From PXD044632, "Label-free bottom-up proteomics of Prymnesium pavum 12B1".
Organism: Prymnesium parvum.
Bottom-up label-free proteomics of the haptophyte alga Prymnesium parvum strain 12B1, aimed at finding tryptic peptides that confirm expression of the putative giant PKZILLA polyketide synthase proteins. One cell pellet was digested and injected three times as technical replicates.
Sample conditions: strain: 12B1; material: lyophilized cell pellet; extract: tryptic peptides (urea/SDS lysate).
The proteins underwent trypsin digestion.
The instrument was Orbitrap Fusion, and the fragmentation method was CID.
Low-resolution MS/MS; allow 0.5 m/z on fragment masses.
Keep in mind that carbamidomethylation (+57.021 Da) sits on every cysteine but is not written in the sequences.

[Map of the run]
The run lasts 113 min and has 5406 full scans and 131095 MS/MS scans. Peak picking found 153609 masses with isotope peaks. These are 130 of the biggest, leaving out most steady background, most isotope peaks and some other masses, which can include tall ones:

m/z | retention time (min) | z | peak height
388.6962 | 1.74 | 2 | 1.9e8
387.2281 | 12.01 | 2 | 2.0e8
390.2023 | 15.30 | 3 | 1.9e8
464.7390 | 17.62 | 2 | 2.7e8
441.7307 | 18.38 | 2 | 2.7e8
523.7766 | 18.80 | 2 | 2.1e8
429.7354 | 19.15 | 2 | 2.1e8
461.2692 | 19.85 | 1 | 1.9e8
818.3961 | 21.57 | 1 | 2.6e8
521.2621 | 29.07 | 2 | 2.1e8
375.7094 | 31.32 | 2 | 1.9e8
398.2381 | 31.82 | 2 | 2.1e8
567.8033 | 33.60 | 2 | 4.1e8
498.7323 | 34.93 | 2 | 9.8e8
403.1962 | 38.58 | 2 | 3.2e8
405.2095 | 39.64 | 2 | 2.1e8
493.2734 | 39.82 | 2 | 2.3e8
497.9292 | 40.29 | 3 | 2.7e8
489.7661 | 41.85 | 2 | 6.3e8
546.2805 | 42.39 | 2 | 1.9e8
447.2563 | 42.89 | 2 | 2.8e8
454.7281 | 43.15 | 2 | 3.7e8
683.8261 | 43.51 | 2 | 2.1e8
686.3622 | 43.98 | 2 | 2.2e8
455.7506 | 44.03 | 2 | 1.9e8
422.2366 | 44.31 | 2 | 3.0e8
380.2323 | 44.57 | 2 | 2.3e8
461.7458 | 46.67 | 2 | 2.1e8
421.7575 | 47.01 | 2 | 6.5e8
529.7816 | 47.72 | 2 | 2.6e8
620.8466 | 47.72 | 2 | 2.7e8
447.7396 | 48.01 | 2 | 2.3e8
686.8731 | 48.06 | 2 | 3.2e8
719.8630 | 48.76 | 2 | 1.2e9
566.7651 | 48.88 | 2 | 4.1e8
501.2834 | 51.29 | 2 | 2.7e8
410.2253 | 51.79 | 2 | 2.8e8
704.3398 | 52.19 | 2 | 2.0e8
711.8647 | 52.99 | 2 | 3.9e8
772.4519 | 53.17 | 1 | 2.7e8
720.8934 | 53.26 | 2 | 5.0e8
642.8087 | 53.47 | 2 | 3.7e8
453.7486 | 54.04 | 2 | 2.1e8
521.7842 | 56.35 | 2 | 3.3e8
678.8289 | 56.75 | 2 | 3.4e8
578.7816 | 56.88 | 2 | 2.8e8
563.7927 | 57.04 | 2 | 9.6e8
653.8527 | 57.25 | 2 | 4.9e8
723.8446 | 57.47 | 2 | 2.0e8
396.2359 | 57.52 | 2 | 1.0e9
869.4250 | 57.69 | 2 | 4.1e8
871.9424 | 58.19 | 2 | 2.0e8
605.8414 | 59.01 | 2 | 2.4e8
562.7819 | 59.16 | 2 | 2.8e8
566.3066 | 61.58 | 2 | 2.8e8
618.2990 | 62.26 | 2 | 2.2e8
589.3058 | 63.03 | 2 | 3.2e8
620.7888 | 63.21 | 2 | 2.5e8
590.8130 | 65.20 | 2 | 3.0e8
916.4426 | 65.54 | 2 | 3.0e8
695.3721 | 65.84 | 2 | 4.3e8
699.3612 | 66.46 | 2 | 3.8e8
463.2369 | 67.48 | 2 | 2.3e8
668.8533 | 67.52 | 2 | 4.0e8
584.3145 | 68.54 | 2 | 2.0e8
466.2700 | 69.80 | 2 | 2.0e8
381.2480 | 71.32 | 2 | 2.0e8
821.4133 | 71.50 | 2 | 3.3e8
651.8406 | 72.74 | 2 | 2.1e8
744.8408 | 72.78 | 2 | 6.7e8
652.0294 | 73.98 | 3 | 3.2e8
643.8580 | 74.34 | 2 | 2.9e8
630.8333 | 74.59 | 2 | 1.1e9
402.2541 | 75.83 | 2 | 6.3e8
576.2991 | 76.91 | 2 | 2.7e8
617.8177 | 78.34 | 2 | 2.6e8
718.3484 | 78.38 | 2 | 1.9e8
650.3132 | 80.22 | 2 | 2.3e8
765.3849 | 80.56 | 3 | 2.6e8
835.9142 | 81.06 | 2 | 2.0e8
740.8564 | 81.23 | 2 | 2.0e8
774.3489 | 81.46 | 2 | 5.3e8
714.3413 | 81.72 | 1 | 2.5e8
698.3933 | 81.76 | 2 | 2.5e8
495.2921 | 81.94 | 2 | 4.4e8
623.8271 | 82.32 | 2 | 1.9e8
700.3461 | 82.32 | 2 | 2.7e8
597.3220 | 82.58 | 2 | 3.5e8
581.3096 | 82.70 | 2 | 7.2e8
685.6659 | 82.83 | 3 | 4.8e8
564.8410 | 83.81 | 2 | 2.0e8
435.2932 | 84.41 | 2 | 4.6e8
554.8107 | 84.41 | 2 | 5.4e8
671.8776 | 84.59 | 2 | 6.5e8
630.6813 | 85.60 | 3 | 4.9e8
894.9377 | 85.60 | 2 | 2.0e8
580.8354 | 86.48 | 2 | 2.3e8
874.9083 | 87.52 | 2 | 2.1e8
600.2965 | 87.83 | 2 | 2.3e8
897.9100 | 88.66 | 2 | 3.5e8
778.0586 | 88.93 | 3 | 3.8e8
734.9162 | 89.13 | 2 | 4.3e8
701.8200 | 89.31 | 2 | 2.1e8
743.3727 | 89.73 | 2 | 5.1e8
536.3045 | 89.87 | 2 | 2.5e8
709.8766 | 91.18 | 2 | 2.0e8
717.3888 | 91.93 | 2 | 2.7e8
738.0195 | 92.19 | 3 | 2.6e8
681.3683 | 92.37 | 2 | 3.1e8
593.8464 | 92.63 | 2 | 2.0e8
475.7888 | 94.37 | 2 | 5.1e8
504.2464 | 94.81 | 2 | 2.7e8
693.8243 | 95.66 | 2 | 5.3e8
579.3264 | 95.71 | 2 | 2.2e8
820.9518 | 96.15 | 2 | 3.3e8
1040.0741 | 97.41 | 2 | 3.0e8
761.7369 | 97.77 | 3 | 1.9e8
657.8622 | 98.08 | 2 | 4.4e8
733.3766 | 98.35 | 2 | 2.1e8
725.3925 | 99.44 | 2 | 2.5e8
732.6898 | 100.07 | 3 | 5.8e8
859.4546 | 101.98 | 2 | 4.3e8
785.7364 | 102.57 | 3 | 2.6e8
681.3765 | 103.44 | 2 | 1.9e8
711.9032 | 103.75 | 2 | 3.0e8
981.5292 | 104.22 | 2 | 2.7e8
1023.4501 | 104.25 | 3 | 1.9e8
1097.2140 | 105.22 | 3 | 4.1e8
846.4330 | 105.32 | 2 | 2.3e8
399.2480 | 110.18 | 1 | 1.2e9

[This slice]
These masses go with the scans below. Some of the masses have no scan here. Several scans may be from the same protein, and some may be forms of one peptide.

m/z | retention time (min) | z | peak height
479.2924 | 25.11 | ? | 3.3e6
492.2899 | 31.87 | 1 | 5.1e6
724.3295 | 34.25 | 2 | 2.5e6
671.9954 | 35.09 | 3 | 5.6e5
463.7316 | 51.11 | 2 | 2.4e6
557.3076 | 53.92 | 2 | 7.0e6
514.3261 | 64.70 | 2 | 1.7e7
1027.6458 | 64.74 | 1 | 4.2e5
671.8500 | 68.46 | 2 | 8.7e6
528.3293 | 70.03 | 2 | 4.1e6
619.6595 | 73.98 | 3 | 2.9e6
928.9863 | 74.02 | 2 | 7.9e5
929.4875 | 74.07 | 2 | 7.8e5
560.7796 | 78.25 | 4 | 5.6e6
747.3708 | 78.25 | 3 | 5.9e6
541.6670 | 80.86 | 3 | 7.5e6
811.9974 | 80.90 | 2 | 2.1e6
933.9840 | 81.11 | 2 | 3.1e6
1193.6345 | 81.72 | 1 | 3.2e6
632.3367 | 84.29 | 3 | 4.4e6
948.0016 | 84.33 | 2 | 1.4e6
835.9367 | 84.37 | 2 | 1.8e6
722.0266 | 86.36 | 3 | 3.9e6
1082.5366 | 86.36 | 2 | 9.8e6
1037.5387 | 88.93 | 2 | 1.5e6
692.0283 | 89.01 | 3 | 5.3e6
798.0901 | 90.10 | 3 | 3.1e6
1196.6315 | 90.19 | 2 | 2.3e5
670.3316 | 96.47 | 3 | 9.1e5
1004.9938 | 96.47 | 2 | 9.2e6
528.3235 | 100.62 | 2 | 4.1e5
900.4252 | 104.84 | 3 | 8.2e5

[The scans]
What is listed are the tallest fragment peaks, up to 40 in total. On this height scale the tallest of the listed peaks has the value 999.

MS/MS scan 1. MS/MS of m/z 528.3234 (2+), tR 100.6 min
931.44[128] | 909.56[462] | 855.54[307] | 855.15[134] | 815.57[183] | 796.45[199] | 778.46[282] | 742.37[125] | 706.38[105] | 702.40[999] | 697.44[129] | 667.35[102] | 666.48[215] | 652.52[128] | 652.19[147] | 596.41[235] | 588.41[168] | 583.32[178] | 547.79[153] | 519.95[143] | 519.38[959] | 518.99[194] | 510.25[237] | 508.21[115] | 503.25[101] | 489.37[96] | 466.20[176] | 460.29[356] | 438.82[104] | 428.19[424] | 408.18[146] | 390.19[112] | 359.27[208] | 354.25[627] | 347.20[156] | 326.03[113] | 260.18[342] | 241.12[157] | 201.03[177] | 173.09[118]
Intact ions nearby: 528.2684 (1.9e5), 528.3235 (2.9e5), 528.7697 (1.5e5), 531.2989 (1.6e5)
Ion assignments: y2 +LK (260.18), y3 +V (359.27), y4 +T (460.29), y5 +Q (588.41), y6 +N (702.40), y7 +L (815.57), y7^2 (408.18), b2 +(fo)-VL (241.12), b3 +L (354.25), b5 +NQ (596.41), b6 +T (697.44), b7 +V (796.45), b8 +L (909.56), b7-H2O (778.46), parent-H2O^2 (519.38)
Call: (fo)-VLLNQTVLK
Estimated probability: 90%
Source protein: ABC transporter domain-containing protein (AB1Y20_005877, A0AB34J0P1)

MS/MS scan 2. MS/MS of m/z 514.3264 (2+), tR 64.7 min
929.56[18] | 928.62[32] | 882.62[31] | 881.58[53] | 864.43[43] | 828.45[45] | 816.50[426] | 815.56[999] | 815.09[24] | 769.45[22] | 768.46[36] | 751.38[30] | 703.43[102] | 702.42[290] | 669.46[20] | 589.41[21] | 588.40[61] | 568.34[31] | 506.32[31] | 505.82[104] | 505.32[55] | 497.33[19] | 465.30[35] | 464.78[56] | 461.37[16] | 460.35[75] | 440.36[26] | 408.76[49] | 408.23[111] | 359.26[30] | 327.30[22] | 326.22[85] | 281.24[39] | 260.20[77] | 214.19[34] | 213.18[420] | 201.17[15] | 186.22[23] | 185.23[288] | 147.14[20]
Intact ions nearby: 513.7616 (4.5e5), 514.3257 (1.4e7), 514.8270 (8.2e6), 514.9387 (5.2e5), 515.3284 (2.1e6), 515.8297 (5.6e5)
Against scan 1, the neutral mass is about 27.99 Da lighter. Recurring here: that scan's y2, y3, y4, y5, y6, y7 and y7^2. Moved by the same mass: scan 1's b2 to 213.18, b3 to 326.22, b5 to 568.34, b6 to 669.46, b7 to 768.46.
Ion assignments: y1 +K (147.14), y2 +L (260.20), y3 +V (359.26), y4 +T (460.35), y5 +Q (588.40), y6 +N (702.42), y7 +L (815.56), y7^2 (408.23), y8 +L (928.62), y8^2 (464.78), b2 +VL (213.18), b3 +L (326.22), b4 +N (440.36), b5 +Q (568.34), b6 +T (669.46), b7 +V (768.46), b8 +L (881.58), b7-NH3 (751.38), a2 (185.23), parent-H2O^2 (505.32), y4 M+1 (461.37), y5 M+1 (589.41), y6 M+1 (703.43), b7 M+1 (769.45), y7 M+1 (816.50), b8 M+1 (882.62), y8 M+1 (929.56)
Call: VLLNQTVLK
Estimated probability: 99%
Source protein: ABC transporter domain-containing protein (AB1Y20_005877, A0AB34J0P1)

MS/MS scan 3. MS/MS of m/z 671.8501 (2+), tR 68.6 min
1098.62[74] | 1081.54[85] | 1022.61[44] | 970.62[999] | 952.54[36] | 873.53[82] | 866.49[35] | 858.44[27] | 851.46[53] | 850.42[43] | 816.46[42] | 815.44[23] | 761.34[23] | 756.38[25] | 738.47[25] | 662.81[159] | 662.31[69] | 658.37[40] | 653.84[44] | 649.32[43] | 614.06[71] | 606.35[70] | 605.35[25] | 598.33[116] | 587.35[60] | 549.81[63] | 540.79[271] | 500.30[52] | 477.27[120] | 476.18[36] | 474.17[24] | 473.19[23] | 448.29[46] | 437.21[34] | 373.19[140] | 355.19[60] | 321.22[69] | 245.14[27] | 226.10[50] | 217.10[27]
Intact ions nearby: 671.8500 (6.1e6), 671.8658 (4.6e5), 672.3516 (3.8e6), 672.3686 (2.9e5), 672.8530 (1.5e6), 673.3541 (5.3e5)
Ion assignments: y3 +SSK (321.22), y5 +GV (477.27), y8 +PLE (816.46), y9 +G (873.53), y10 +P (970.62), y11 +Q (1098.62), y11^2 (549.81), y12^2 +P (598.33), b2 +FP (245.14), b3 +Q (373.19), b8 (866.49), b10 +GV (1022.61), y10-H2O (952.54), y11-H2O^2 (540.79), b3-H2O (355.19), y11-NH3 or a11 (1081.54), parent-H2O^2 (662.81)
Call: FPQPGPLEGVSSK
Estimated probability: 99%
Source protein: ABC transporter domain-containing protein (AB1Y20_005877, A0AB34J0P1)

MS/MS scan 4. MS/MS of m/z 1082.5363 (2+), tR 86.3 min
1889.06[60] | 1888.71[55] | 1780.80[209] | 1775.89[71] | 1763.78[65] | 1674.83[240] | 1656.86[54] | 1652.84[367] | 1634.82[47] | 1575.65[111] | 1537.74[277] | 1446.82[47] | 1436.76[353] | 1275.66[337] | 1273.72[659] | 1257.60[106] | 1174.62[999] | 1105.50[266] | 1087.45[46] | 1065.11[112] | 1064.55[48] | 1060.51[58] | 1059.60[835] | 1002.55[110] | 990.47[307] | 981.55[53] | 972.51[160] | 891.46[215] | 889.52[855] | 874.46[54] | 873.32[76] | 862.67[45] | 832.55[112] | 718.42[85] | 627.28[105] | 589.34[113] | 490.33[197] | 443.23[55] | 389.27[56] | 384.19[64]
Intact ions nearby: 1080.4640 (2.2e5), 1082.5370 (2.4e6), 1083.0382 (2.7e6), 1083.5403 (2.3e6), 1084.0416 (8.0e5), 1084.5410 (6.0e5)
Ion assignments: y3 +LEK (389.27), y4 +T (490.33), y5 +V (589.34), y6 +E (718.42), y7 +N (832.55), y8 +G (889.52), y9 +L (1002.55), y10 +G (1059.60), y11 +D (1174.62), y12 +V (1273.72), y13 +Y (1436.76), y14 +T (1537.74), y15 +D (1652.84), y16 +Q (1780.80), b4 (384.19), b6 +QD (627.28), b8 +TY (891.46), b9 +V (990.47), b10 +D (1105.50), b12 +GL (1275.66), b14 +GN (1446.82), b15 +E (1575.65), b16 +V (1674.83), b17 +T (1775.89), b18 +L (1889.06), y15-H2O (1634.82), y16-NH3 (1763.78), y18-H2O^2 (981.55), b8-H2O (873.32), b9-H2O (972.51), b10-H2O (1087.45), b12-H2O (1257.60), b16-H2O (1656.86), y10 M+1 (1060.51)
Call: LAAQQDTYVDGLGNEVTLEK
Estimated probability: 99%
Source protein: ABC transporter domain-containing protein (AB1Y20_005877, A0AB34J0P1)

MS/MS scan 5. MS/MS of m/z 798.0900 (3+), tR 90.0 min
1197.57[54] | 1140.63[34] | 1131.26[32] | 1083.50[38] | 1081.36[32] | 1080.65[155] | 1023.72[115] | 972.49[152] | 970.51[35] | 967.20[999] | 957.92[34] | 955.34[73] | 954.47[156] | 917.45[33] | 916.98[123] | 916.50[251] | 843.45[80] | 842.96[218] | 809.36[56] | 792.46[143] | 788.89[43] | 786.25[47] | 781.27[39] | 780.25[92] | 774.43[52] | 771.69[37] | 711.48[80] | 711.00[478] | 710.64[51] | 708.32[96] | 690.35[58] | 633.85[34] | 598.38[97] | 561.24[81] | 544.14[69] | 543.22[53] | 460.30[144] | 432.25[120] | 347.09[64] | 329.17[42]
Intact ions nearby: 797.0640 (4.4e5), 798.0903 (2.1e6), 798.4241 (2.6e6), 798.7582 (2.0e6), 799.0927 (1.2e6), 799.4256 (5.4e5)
Ion assignments: y9 (970.51), y11^2 +PK (598.38), y12^2 +A (633.85), y14^2 +PG (711.00), y16^2 +TY (842.96), y17^2 +F (916.50), y18^2 +T (967.20), y19^2 +I (1023.72), y21^2 +TN (1131.26), b3 +MTN (347.09), b4 +I (460.30), b5 +T (561.24), b6 +F (708.32), b7 +T (809.36), b8 +Y (972.49), b11 +PGA (1197.57), b3-H2O (329.17), b5-H2O (543.22), b5-NH3 (544.14), b6-H2O (690.35), b8-H2O (954.47), a4 (432.25), y20^2 or y10-H2O (1080.65)
Call: MTNITFTYPGAPKPQLTGVTVR
Estimated probability: 99%
Source protein: ABC transporter domain-containing protein (AB1Y20_005877, A0AB34J0P1)

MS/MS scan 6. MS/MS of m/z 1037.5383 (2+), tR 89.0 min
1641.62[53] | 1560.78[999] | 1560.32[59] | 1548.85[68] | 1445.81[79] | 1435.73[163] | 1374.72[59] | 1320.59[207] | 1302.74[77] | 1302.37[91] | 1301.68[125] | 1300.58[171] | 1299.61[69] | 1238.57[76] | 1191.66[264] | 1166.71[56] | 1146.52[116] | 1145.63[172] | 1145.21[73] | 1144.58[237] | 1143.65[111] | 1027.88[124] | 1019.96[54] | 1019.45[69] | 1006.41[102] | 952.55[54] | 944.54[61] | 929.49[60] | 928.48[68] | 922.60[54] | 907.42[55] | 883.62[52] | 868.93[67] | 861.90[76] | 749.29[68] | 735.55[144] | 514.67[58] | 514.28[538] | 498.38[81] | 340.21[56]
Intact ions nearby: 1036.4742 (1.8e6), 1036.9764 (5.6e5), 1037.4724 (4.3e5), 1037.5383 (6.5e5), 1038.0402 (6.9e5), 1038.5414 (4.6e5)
Ion assignments: y5 (514.28), y11 (1191.66), y12 +E (1320.59), y13 +D (1435.73), y14 +L (1548.85), y17^2 +ILL (944.54), b8 (883.62), b13 (1445.81), b14 +D (1560.78), a5 (498.38), a9 (952.55)
Call: ADILLLDEPTNHLDPGNVK
Estimated probability: 90%
Source protein: ABC transporter domain-containing protein (AB1Y20_005877, A0AB34J0P1)

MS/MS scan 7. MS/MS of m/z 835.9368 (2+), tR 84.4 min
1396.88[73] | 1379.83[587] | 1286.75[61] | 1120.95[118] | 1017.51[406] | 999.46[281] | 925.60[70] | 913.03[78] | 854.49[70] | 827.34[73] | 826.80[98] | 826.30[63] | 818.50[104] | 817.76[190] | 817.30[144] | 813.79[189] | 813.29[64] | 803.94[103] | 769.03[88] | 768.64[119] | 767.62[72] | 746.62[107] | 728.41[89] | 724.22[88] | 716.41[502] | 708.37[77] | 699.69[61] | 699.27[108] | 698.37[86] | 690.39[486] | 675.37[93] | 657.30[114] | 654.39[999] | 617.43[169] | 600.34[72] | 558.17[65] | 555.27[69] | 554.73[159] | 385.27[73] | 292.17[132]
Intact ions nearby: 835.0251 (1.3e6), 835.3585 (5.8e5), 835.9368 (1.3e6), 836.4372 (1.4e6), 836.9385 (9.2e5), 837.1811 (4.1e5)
Ion assignments: y3 +PLR (385.27), y6 +PTA (654.39), y7 +I (767.62), y8 +S (854.49), y9 +A (925.60), y13 (1379.83), y13^2 (690.39), b2 +YQ (292.17), b5 +PID (617.43), b6 +E (746.62), b7 +A (817.30), b9 +SI (1017.51), b12 +PTA (1286.75), b5-NH3 (600.34), b6-H2O (728.41), b9-H2O (999.46), parent-H2O^2 (826.80)
Call: YQPIDEASIPTAPLR
Estimated probability: 99%
Source protein: Pirin (AB1Y20_002534, A0AB34JAP2)

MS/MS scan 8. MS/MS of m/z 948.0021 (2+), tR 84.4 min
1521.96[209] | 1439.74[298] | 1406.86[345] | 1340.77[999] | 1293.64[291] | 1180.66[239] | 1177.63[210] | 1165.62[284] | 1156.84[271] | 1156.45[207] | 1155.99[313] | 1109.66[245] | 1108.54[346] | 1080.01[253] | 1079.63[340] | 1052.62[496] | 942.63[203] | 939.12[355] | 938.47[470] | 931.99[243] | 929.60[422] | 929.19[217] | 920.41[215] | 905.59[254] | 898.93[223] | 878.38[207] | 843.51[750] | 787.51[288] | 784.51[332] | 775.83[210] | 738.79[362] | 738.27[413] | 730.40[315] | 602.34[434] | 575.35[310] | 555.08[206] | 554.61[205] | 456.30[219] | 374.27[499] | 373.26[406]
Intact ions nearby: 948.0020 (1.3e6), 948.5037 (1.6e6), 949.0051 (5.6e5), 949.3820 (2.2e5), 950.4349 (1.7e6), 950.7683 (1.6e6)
Ion assignments: y3 +NLK (374.27), y5 +ID (602.34), y6 +Q (730.40), y7 +L (843.51), y8 +V (942.63), y9 +H (1079.63), y10 +T (1180.66), y11 +C (1340.77), y12 +V (1439.74), y13^2 +Q (784.51), y15^2 +LD (898.93), b4 (456.30), b9 (1052.62), b10 +L (1165.62), b11 +Q (1293.64), b12 +I (1406.86), b13 +D (1521.96), parent-H2O^2 (939.12)
Call: VLDQVCTHVLQIDNLK
Estimated probability: 99%
Source protein: ABC transporter domain-containing protein (AB1Y20_005877, A0AB34J0P1)

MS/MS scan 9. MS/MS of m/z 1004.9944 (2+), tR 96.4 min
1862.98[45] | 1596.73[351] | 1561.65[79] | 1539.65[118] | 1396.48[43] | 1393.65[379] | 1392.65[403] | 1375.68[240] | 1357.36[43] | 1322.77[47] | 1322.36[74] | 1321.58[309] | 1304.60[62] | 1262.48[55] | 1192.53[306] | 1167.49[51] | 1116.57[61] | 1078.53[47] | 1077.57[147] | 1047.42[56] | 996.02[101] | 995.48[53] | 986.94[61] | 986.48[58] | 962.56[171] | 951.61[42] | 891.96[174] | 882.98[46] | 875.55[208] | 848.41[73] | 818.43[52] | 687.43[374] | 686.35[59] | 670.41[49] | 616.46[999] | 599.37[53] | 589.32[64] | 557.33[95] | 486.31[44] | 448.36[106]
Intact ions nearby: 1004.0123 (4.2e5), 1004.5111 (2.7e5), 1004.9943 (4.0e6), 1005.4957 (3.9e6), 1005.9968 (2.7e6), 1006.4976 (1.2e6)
Ion assignments: y4 (448.36), y6 +PA (616.46), y7 +A (687.43), y8 +M (818.43), y9 +G (875.55), y10 +S (962.56), y11 +D (1077.57), y12 +D (1192.53), y13 +E (1321.58), y14 +A (1392.65), y15 +F (1539.65), y16 +G (1596.73), y17^2 +V (848.41), y18^2 +S (891.96), b10 (1047.42), b16 (1561.65), b19 +SLT (1862.98), y18-H2O^2 (882.98), b11-H2O (1116.57), a6 (589.32), b14-H2O or y14-NH3 (1375.68), parent-H2O^2 (996.02), y11 M+1 (1078.53)
Call: LLSVGFAEDDSGMAPASLTK
Estimated probability: 99%
Source protein: ABC transporter domain-containing protein (AB1Y20_005877, A0AB34J0P1)

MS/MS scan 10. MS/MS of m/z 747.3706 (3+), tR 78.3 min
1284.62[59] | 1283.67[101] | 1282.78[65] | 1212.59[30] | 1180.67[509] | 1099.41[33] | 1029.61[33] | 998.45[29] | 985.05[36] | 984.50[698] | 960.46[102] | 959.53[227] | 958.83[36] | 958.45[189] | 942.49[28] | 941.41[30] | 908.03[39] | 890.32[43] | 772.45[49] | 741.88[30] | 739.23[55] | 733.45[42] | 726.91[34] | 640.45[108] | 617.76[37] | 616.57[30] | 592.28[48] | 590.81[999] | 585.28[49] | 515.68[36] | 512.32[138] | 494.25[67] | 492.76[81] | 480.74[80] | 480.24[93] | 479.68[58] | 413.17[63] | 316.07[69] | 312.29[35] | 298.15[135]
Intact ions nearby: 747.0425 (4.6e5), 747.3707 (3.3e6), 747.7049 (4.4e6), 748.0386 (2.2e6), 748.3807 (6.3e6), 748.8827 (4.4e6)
Ion assignments: y3 +HTR (413.17), y5 +AT (585.28), y8 +PEF (958.45), y8^2 (479.68), y9 +A (1029.61), b12 (1282.78), y8-NH3 (941.41), b9-H2O^2 (512.32)
Call: FVESHLNDVGLAPEFATHTR
Estimated probability: 90%
Source protein: ABC transporter domain-containing protein (AB1Y20_005877, A0AB34J0P1)

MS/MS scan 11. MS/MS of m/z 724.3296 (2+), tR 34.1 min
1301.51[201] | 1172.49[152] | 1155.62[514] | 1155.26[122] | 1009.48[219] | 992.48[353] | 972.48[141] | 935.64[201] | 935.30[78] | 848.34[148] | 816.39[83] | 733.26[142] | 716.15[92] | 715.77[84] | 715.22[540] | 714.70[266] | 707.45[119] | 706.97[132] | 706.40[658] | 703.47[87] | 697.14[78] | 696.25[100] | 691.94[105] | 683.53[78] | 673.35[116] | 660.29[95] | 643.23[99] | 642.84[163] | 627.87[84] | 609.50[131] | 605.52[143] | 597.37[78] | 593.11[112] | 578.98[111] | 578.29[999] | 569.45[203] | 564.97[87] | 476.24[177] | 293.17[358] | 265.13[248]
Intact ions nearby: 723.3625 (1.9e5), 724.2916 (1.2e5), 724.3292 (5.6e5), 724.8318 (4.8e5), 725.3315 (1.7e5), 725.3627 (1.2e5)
Ion assignments: y4 (476.24), y5 +E (605.52), y6 +K (733.26), y7 +D (848.34), y8 +S (935.64), y9 +G (992.48), y10 +Y (1155.62), y10^2 (578.29), b2 +YE (293.17), b8 (972.48), b10 +SL (1172.49), b11 +E (1301.51), y10-H2O^2 (569.45), a2 (265.13)
Call: YEYGSDKESLEK
Estimated probability: 99%
Source protein: ABC transporter domain-containing protein (AB1Y20_005877, A0AB34J0P1)

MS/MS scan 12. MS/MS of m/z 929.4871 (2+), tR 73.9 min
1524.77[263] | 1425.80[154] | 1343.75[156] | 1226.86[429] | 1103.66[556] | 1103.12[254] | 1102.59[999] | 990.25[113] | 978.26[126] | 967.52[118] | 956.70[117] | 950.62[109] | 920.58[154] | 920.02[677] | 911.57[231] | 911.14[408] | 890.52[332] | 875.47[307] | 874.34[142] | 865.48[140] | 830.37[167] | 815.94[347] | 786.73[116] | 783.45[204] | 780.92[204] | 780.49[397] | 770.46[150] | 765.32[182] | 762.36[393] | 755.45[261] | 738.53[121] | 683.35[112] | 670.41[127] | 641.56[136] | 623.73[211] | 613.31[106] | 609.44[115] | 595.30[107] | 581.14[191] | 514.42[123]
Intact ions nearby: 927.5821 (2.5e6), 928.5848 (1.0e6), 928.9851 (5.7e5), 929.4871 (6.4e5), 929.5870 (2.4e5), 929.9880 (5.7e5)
Ion assignments: y7 (762.36), y8 +K (890.52), y10 +PD (1102.59), y12 +LQ (1343.75), y14^2 +GE (765.32), y15^2 +T (815.94), b5 (514.42), b7 +LQ (755.45), b9 +PD (967.52), b14 (1425.80), b15 +V (1524.77), b6-H2O (609.44), b7-NH3 (738.53), parent-H2O^2 (920.02)
Call: LLTGELQPDKGSGEVWK as its M+1 isotope
Estimated probability: 99%
Source protein: ABC transporter domain-containing protein (AB1Y20_005877, A0AB34J0P1)

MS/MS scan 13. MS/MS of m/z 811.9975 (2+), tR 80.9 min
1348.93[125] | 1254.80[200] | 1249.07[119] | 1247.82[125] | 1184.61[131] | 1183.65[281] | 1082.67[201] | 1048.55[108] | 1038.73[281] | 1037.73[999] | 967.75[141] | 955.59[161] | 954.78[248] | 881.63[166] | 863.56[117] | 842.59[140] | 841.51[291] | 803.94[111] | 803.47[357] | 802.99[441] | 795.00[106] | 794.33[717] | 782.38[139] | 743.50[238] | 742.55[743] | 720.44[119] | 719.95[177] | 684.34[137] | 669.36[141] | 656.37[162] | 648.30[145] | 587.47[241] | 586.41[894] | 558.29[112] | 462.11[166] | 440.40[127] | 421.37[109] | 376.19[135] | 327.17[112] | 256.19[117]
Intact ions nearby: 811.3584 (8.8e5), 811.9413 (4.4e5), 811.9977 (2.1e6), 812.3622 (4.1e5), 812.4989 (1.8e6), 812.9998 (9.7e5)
Ion assignments: y3 +TQK (376.19), y5 +PL (586.41), y6 +R (742.55), y7 +V (841.51), y7^2 (421.37), y8 +L (954.78), y9 +Q (1082.67), y10 +T (1183.65), y11 +A (1254.80), y13^2 +AL (719.95), b3 +IAA (256.19), b5 +LA (440.40), b7 +TQ (669.36), b8 +L (782.38), b9 +V (881.63), b10 +R (1037.73), b12 +PL (1247.82), b13 +T (1348.93), b9-H2O (863.56), parent-H2O^2 (802.99), y5 M+1 (587.47), y6 M+1 (743.50), y7 M+1 (842.59), y8 M+1 (955.59), b10 M+1 (1038.73), y10 M+1 (1184.61)
Call: IAALATQLVRPLTQK
Estimated probability: 99%
Source protein: ABC transporter domain-containing protein (AB1Y20_005877, A0AB34J0P1)

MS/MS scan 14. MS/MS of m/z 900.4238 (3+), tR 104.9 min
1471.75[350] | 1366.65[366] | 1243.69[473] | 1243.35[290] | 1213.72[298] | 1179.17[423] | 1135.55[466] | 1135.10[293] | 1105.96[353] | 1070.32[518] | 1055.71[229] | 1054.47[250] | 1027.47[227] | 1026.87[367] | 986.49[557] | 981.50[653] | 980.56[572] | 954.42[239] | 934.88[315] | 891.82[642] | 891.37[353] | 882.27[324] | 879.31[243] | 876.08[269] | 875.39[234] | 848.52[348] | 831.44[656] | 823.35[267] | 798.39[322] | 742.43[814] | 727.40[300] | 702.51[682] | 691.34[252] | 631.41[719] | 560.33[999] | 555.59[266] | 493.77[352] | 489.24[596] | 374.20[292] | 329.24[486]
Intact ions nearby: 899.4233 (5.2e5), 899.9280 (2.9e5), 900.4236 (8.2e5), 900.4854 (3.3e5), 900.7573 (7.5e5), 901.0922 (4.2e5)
Ion assignments: y3 +QAR (374.20), y4 +D (489.24), y5 +A (560.33), y6 +A (631.41), y7 +A (702.51), y8 +E (831.44), y16^2 (823.35), b8 (727.40), b9 +A (798.39), b11 +QQ (1054.47), b14 +AQL (1366.65), b19^2 (934.88), b22^2 +EAA (1070.32), b23^2 +A (1105.96)
Call: EAIAAAEAAQQAQLDAANMEAAADQAR
Estimated probability: 90%
Source protein: Kinetoplast-associated protein-like protein (AB1Y20_019922, A0AB34JTN1)

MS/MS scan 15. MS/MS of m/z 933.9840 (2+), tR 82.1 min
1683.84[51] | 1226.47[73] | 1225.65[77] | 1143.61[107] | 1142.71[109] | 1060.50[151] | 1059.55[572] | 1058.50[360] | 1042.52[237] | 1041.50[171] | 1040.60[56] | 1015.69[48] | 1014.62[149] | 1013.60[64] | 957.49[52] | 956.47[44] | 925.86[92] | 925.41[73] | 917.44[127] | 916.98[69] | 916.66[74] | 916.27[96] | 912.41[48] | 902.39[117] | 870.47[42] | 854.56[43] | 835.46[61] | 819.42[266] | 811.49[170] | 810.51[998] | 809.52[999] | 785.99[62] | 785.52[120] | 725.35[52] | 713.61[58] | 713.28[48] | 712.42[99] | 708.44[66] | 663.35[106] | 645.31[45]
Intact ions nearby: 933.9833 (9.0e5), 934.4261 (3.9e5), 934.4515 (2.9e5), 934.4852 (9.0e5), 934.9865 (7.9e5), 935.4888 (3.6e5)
Ion assignments: y6 (712.42), y7 +P (809.52), y8 +F (956.47), y9 +G (1013.60), y10 +E (1142.71), b7 (725.35), b8 +E (854.56), b10 +GF (1058.50), b7-NH3 (708.44), b10-H2O (1040.60), b10-NH3 (1041.50), parent-NH3^2 (925.86), y6 M+1 (713.28)
Call: AIANQQVEGFPPPTELR
Estimated probability: 90%
Source protein: ABC transporter domain-containing protein (AB1Y20_005877, A0AB34J0P1)

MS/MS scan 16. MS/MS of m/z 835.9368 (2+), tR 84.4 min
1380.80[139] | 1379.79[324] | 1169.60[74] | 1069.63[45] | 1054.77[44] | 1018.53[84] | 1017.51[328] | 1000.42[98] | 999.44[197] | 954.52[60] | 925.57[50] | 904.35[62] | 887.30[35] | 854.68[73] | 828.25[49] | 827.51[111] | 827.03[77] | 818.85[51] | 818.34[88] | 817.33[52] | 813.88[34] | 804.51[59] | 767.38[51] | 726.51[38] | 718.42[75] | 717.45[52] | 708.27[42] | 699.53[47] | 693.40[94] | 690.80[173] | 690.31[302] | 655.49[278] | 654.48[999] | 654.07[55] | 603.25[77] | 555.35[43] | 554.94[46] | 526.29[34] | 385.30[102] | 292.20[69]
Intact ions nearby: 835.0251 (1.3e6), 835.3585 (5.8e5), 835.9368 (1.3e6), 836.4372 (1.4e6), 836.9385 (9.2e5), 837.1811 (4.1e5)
Same precursor as scan 7 and at about the same time. Shared peaks include that scan's b9, y3, y6, y7, y8, y9, y13 and y13^2.
Ion assignments: y3 +PLR (385.30), y6 +PTA (654.48), y7 +I (767.38), y8 +S (854.68), y9 +A (925.57), y10 +E (1054.77), y11 +D (1169.60), y13 +PI (1379.79), y13^2 (690.31), b2 +YQ (292.20), b7 (817.33), b8 +S (904.35), b9 +I (1017.51), b8-NH3 (887.30), b9-H2O (999.44), a6 (718.42), parent-H2O^2 (827.03), y6 M+1 (655.49), b9-H2O M+1 (1000.42), b9 M+1 (1018.53), y13 M+1 (1380.80)
Call: YQPIDEASIPTAPLR
Estimated probability: 99%
Source protein: Pirin (AB1Y20_002534, A0AB34JAP2)

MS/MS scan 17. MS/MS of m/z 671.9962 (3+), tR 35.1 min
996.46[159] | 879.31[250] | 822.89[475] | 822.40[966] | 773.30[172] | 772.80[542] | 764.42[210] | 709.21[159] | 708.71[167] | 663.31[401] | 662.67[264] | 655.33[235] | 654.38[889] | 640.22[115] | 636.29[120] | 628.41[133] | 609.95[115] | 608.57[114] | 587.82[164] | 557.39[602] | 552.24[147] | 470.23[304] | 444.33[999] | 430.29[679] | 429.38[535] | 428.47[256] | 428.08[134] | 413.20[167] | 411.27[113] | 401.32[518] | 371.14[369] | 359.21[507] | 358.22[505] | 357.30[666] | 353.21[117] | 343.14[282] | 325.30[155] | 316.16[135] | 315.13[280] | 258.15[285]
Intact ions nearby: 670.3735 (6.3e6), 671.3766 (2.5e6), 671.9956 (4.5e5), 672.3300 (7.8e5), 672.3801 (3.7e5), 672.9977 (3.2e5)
Ion assignments: y10^2 (552.24), y11^2 +A (587.82), y13^2 +NQ (708.71), y14^2 +Q (772.80), y15^2 +V (822.40), y16^2 +I (879.31), b3 +ADA (258.15), b4 +I (371.14), b5 +V (470.23), b4-H2O (353.21), a4 (343.14)
Call: ADAIVQNQAPTSPESDSKR
Estimated probability: 90%
Source protein: Kinetoplast-associated protein-like protein (AB1Y20_019922, A0AB34JTN1)

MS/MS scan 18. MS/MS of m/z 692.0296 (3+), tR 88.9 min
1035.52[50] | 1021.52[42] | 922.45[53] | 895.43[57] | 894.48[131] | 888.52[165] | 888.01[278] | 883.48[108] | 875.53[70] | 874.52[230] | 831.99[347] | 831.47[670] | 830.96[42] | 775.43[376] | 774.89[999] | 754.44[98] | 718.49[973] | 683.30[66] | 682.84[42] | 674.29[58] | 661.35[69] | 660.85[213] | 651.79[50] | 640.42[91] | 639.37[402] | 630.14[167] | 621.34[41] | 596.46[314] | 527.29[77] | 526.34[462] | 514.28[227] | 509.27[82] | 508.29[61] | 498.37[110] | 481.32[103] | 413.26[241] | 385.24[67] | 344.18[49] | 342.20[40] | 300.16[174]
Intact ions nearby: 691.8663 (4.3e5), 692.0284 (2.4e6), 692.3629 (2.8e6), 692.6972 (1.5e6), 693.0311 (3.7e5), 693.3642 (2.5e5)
Ion assignments: y5 (514.28), y11^2 (596.46), y12^2 +E (660.85), y13^2 +D (718.49), y14^2 +L (774.89), y15^2 +L (831.47), y16^2 +L (888.01), y17^3 +I (630.14), b3 +ADI (300.16), b4 +L (413.26), b5 +L (526.34), b6 +L (639.37), b7 +D (754.44), b8 +E (883.48), y3-H2O (342.20), y12-H2O^2 (651.79), b5-H2O (508.29), b5-NH3 (509.27), b6-H2O (621.34), a4 (385.24), a5 (498.37), b5 M+1 (527.29), b6 M+1 (640.42)
Call: ADILLLDEPTNHLDPGNVK
Estimated probability: 90%
Source protein: ABC transporter domain-containing protein (AB1Y20_005877, A0AB34J0P1)

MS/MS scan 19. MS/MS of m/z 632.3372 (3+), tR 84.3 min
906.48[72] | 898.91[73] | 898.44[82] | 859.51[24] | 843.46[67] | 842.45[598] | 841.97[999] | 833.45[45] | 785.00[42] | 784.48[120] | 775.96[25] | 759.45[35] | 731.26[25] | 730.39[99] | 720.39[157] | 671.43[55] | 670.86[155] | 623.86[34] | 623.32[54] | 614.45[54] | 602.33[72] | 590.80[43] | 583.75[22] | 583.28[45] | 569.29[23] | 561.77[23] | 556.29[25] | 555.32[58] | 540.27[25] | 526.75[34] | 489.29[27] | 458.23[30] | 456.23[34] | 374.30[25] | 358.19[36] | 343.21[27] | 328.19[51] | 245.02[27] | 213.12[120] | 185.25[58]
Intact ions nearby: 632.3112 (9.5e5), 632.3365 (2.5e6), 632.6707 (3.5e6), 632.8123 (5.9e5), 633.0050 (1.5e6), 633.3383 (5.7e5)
The same neutral mass as scan 8, at another charge and at about the same time. Shared peaks include that scan's b4, y3, y5, y6, y13^2 and y15^2.
Ion assignments: y3 +NLK (374.30), y4 +D (489.29), y5 +I (602.33), y6 +Q (730.39), y9^2 +HVL (540.27), y10^2 +T (590.80), y11^2 +C (670.86), y12^2 +V (720.39), y13^2 +Q (784.48), y14^2 +D (841.97), y15^2 +L (898.44), b2 +VL (213.12), b3 +D (328.19), b4 +Q (456.23), b5 +V (555.32), b9^2 (526.75), b10^2 +L (583.28), b5 M+1 (556.29), y6 M+1 (731.26)
Call: VLDQVCTHVLQIDNLK
Estimated probability: 99%
Source protein: ABC transporter domain-containing protein (AB1Y20_005877, A0AB34J0P1)

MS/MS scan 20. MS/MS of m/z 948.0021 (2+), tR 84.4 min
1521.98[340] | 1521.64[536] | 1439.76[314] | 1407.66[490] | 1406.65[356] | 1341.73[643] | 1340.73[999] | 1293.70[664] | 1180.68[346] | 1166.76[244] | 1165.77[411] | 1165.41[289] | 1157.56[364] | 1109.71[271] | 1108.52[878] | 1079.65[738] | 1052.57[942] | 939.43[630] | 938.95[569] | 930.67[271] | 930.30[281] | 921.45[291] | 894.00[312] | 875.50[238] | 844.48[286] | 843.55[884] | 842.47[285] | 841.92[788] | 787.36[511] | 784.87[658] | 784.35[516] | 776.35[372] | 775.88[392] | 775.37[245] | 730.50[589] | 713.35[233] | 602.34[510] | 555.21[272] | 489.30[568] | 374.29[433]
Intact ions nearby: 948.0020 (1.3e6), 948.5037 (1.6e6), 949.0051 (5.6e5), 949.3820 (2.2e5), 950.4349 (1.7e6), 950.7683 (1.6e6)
The same precursor as scan 8 and at about the same time. The peaks in common include that scan's y5, y6, y7, y9, y10, y11, y12 and y13^2.
Ion assignments: y3 +NLK (374.29), y4 +D (489.30), y5 +I (602.34), y6 +Q (730.50), y7 +L (843.55), y9 +HV (1079.65), y10 +T (1180.68), y11 +C (1340.73), y12 +V (1439.76), y13^2 +Q (784.35), y14^2 +D (841.92), b5 (555.21), b9 (1052.57), b10 +L (1165.77), b11 +Q (1293.70), b12 +I (1406.65), y6-NH3 (713.35), y13-H2O^2 (775.37), parent-H2O^2 (938.95), y7 M+1 (844.48), b10 M+1 (1166.76), y11 M+1 (1341.73)
Call: VLDQVCTHVLQIDNLK
Estimated probability: 99%
Source protein: ABC transporter domain-containing protein (AB1Y20_005877, A0AB34J0P1)

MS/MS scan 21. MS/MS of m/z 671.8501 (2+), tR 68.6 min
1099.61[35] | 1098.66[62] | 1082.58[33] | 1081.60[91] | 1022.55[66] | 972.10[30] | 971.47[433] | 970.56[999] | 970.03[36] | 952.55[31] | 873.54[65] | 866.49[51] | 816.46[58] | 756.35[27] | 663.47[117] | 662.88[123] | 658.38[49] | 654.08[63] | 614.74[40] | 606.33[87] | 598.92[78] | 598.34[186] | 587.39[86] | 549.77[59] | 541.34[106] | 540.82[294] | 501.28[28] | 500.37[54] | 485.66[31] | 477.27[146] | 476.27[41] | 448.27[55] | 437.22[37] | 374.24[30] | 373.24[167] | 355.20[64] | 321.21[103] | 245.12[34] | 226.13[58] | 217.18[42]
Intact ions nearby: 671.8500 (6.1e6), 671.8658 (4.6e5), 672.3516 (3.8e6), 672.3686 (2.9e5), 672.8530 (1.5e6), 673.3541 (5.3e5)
The same precursor as scan 3 and at about the same time. Shared peaks include scan 3's y3, y5, y8, y9, y10, y11, y11^2 and y12^2.
Ion assignments: y3 +SSK (321.21), y5 +GV (477.27), y6 +E (606.33), y8 +PL (816.46), y9 +G (873.54), y9^2 (437.22), y10 +P (970.56), y11 +Q (1098.66), y11^2 (549.77), y12^2 +P (598.34), b2 +FP (245.12), b3 +Q (373.24), b8 (866.49), b10 +GV (1022.55), y10-H2O (952.55), y11-H2O^2 (540.82), b3-H2O (355.20), y11-NH3 or a11 (1081.60), parent-H2O^2 (662.88), b3 M+1 (374.24), y10 M+1 (971.47), y11 M+1 (1099.61)
Call: FPQPGPLEGVSSK
Estimated probability: 99%
Source protein: ABC transporter domain-containing protein (AB1Y20_005877, A0AB34J0P1)

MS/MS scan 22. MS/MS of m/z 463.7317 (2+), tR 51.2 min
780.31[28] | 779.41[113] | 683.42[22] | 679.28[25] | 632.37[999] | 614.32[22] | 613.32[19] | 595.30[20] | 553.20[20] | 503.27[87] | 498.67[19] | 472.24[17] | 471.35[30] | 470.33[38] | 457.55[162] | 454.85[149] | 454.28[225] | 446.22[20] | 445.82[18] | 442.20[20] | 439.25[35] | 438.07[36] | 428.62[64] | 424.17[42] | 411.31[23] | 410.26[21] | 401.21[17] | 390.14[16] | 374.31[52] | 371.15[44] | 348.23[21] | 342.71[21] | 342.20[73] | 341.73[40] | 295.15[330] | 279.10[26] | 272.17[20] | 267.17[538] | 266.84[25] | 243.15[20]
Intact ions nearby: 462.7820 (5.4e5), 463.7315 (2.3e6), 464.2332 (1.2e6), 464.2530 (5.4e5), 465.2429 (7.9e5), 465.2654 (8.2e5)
Ion assignments: y4 (374.31), y5 +E (503.27), y6 +E (632.37), y7 +F (779.41), b2 +FF (295.15), b3 +E (424.17), b4 +E (553.20), b7 +AGV (780.31), y6-H2O (614.32), a2 (267.17), parent-H2O^2 (454.85)
Call: FFEEAGVK
Estimated probability: 99%
Source protein: NADP-dependent oxidoreductase domain-containing protein (AB1Y20_019149, A0AB34JUY5)

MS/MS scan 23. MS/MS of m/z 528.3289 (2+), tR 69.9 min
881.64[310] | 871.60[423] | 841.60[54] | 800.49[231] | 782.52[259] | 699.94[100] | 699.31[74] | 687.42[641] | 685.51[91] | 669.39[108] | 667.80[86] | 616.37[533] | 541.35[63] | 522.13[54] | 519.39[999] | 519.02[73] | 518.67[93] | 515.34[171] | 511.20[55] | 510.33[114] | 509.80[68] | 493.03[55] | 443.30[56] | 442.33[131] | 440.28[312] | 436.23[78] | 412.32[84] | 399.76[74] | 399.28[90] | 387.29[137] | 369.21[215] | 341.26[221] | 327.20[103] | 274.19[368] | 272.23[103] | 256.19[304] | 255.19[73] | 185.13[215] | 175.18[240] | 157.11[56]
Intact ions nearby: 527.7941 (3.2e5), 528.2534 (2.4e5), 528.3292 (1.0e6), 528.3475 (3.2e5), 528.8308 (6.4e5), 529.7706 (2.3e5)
Relative to scan 13, this peptide measures about 567.34 Da lighter. Shared peaks include scan 13's b3, b5, b7, b8 and b9. Moved by the same mass: that scan's y6 to 175.18 (y1 here), y7 to 274.19 (y2 here), y8 to 387.29 (y3 here), y9 to 515.34 (y4 here), y10 to 616.37 (y5 here).
Ion assignments: y1 +R (175.18), y2 +V (274.19), y3 +L (387.29), y4 +Q (515.34), y5 +T (616.37), y6 +A (687.42), y7 +L (800.49), y8 +A (871.60), y8^2 (436.23), b2 +IA (185.13), b3 +A (256.19), b4 +L (369.21), b5 +A (440.28), b6 +T (541.35), b7 +Q (669.39), b8 +L (782.52), b9 +V (881.64), a4 (341.26), a5 (412.32), parent-H2O^2 (519.39)
Call: IAALATQLVR
Estimated probability: 99%
Source protein: ABC transporter domain-containing protein (AB1Y20_005877, A0AB34J0P1)

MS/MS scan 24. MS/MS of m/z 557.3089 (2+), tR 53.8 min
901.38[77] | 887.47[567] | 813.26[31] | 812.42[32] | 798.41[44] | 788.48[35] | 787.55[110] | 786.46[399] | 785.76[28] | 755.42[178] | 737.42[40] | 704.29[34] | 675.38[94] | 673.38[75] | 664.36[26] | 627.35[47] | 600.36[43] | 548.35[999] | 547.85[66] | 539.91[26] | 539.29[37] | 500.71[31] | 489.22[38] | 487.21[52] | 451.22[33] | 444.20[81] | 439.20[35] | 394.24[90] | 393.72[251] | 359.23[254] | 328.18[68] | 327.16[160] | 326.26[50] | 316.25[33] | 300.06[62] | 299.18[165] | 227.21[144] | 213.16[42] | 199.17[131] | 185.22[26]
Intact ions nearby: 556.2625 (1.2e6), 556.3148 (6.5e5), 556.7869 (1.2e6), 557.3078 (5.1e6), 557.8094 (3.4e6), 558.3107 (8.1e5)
Ion assignments: y3 +PDK (359.23), y4 +Q (487.21), y5 +L (600.36), y7 +GE (786.46), y7^2 (393.72), y8 +T (887.47), y8^2 (444.20), b2 +LL (227.21), b6 (627.35), b7 +Q (755.42), b7-H2O (737.42), a2 (199.17), parent-H2O^2 (548.35), y7 M+1 (787.55)
Call: LLTGELQPDK
Estimated probability: 99%
Source protein: ABC transporter domain-containing protein (AB1Y20_005877, A0AB34J0P1)

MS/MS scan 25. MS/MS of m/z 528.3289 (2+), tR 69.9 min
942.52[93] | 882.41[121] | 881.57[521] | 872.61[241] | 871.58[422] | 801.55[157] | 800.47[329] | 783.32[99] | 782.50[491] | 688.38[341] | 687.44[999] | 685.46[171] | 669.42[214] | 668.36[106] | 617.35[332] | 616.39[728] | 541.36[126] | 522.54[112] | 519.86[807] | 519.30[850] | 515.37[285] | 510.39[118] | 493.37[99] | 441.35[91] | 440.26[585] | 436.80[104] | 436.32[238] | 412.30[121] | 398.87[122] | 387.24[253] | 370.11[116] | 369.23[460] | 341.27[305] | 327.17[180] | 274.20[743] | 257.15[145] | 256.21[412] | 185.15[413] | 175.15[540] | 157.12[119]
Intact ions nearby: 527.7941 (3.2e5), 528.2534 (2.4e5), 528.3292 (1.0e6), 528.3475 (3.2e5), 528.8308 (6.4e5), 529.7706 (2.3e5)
The same precursor as scan 23 and at about the same time. Recurring here: that scan's y2, y3, y4, y5, y6, y7, y8 and y8^2.
Ion assignments: y1 +R (175.15), y2 +V (274.20), y3 +L (387.24), y4 +Q (515.37), y5 +T (616.39), y6 +A (687.44), y7 +L (800.47), y8 +A (871.58), y8^2 (436.32), y9 +A (942.52), b2 +IA (185.15), b3 +A (256.21), b4 +L (369.23), b5 +A (440.26), b6 +T (541.36), b7 +Q (669.42), b8 +L (782.50), b9 +V (881.57), a4 (341.27), a5 (412.30), a2 or y1-H2O (157.12), parent-H2O^2 (519.30), b4 M+1 (370.11), b5 M+1 (441.35), y5 M+1 (617.35), y6 M+1 (688.38), b8 M+1 (783.32), y7 M+1 (801.55), y8 M+1 (872.61), b9 M+1 (882.41)
Call: IAALATQLVR
Estimated probability: 99%
Source protein: ABC transporter domain-containing protein (AB1Y20_005877, A0AB34J0P1)

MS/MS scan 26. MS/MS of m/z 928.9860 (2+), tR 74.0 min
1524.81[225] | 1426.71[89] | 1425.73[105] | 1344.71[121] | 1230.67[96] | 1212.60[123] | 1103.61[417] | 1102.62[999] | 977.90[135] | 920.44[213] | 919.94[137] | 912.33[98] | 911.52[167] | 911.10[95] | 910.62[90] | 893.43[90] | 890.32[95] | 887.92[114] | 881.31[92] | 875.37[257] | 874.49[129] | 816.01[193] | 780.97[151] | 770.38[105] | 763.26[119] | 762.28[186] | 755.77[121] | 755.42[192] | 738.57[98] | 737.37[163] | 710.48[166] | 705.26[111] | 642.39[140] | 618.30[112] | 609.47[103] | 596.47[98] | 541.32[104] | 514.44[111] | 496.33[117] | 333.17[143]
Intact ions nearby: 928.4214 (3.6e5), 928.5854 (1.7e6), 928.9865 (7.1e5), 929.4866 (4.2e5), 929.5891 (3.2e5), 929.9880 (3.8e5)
Relative to scan 24, the neutral mass is about 743.35 Da heavier. Shared peaks include scan 24's b7. Shifted by that mass, divided by the ion's charge: that scan's y3 to 1102.62 (y10 here), y4 to 1230.67 (y11 here), y8^2 to 816.01 (y15^2 here).
Ion assignments: y2 +WK (333.17), y5 +GEV (618.30), y6 +S (705.26), y7 +G (762.28), y8 +K (890.32), y10 +PD (1102.62), y11 +Q (1230.67), y15^2 (816.01), b5 (514.44), b7 +LQ (755.42), b14 (1425.73), b15 +V (1524.81), y11-H2O (1212.60), b5-H2O (496.33), b6-H2O (609.47), b7-H2O (737.37), parent-H2O^2 (919.94), b7-H2O M+1 (738.57), y7 M+1 (763.26), y10 M+1 (1103.61), b14 M+1 (1426.71)
Call: LLTGELQPDKGSGEVWK
Estimated probability: 99%
Source protein: ABC transporter domain-containing protein (AB1Y20_005877, A0AB34J0P1)

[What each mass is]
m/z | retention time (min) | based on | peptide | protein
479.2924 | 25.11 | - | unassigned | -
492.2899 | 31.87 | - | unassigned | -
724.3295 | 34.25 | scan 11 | YEYGSDKESLEK | ABC transporter domain-containing protein (A0AB34J0P1)
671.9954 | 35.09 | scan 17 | ADAIVQNQAPTSPESDSKR | Kinetoplast-associated protein-like protein (A0AB34JTN1)
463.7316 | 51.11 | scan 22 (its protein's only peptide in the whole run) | FFEEAGVK | NADP-dependent oxidoreductase domain-containing protein (A0AB34JUY5) (rests on one peptide)
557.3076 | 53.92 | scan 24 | LLTGELQPDK | ABC transporter domain-containing protein (A0AB34J0P1)
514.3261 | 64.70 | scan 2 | VLLNQTVLK | ABC transporter domain-containing protein (A0AB34J0P1)
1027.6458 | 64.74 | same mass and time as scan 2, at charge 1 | VLLNQTVLK | ABC transporter domain-containing protein (A0AB34J0P1)
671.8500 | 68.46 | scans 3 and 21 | FPQPGPLEGVSSK | ABC transporter domain-containing protein (A0AB34J0P1)
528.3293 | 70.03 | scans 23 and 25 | IAALATQLVR | ABC transporter domain-containing protein (A0AB34J0P1)
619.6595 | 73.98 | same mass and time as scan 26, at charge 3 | LLTGELQPDKGSGEVWK | ABC transporter domain-containing protein (A0AB34J0P1)
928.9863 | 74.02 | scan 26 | LLTGELQPDKGSGEVWK | ABC transporter domain-containing protein (A0AB34J0P1)
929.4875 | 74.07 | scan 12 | LLTGELQPDKGSGEVWK as its M+1 isotope | ABC transporter domain-containing protein (A0AB34J0P1)
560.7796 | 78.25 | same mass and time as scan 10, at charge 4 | FVESHLNDVGLAPEFATHTR | ABC transporter domain-containing protein (A0AB34J0P1)
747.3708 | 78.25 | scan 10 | FVESHLNDVGLAPEFATHTR | ABC transporter domain-containing protein (A0AB34J0P1)
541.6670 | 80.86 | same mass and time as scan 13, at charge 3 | IAALATQLVRPLTQK | ABC transporter domain-containing protein (A0AB34J0P1)
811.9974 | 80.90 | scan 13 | IAALATQLVRPLTQK | ABC transporter domain-containing protein (A0AB34J0P1)
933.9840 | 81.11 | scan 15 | AIANQQVEGFPPPTELR | ABC transporter domain-containing protein (A0AB34J0P1)
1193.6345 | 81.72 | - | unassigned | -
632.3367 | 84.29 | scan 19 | VLDQVCTHVLQIDNLK | ABC transporter domain-containing protein (A0AB34J0P1)
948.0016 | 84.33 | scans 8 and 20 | VLDQVCTHVLQIDNLK | ABC transporter domain-containing protein (A0AB34J0P1)
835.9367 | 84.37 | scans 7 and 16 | YQPIDEASIPTAPLR | Pirin (A0AB34JAP2)
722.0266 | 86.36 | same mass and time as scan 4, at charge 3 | LAAQQDTYVDGLGNEVTLEK | ABC transporter domain-containing protein (A0AB34J0P1)
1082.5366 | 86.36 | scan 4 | LAAQQDTYVDGLGNEVTLEK | ABC transporter domain-containing protein (A0AB34J0P1)
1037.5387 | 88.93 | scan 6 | ADILLLDEPTNHLDPGNVK | ABC transporter domain-containing protein (A0AB34J0P1)
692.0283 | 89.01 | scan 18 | ADILLLDEPTNHLDPGNVK | ABC transporter domain-containing protein (A0AB34J0P1)
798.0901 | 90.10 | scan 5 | MTNITFTYPGAPKPQLTGVTVR | ABC transporter domain-containing protein (A0AB34J0P1)
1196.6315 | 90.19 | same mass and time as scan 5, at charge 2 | MTNITFTYPGAPKPQLTGVTVR | ABC transporter domain-containing protein (A0AB34J0P1)
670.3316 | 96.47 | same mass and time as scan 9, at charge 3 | LLSVGFAEDDSGMAPASLTK | ABC transporter domain-containing protein (A0AB34J0P1)
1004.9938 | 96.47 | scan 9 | LLSVGFAEDDSGMAPASLTK | ABC transporter domain-containing protein (A0AB34J0P1)
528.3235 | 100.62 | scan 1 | (fo)-VLLNQTVLK | ABC transporter domain-containing protein (A0AB34J0P1)
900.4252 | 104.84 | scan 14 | EAIAAAEAAQQAQLDAANMEAAADQAR | Kinetoplast-associated protein-like protein (A0AB34JTN1)

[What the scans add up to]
- Scans 1, 2, 3, 4, 5, 6, 8, 9, 10, 11, 12, 13, 15, 18, 19, 20, 21, 23, 24, 25 and 26: 14 peptides of ABC transporter domain-containing protein (AB1Y20_005877, A0AB34J0P1). These scans cover residues 424-432, 455-471, 512-531, 554-572, 595-610, 644-656, 663-684, 707-723, 756-767, 853-887 and 984-1003 of its 1047 residues.
- Scans 14 and 17: 2 peptides of Kinetoplast-associated protein-like protein (AB1Y20_019922, A0AB34JTN1). These scans cover residues 501-527 and 768-786 of its 797 residues.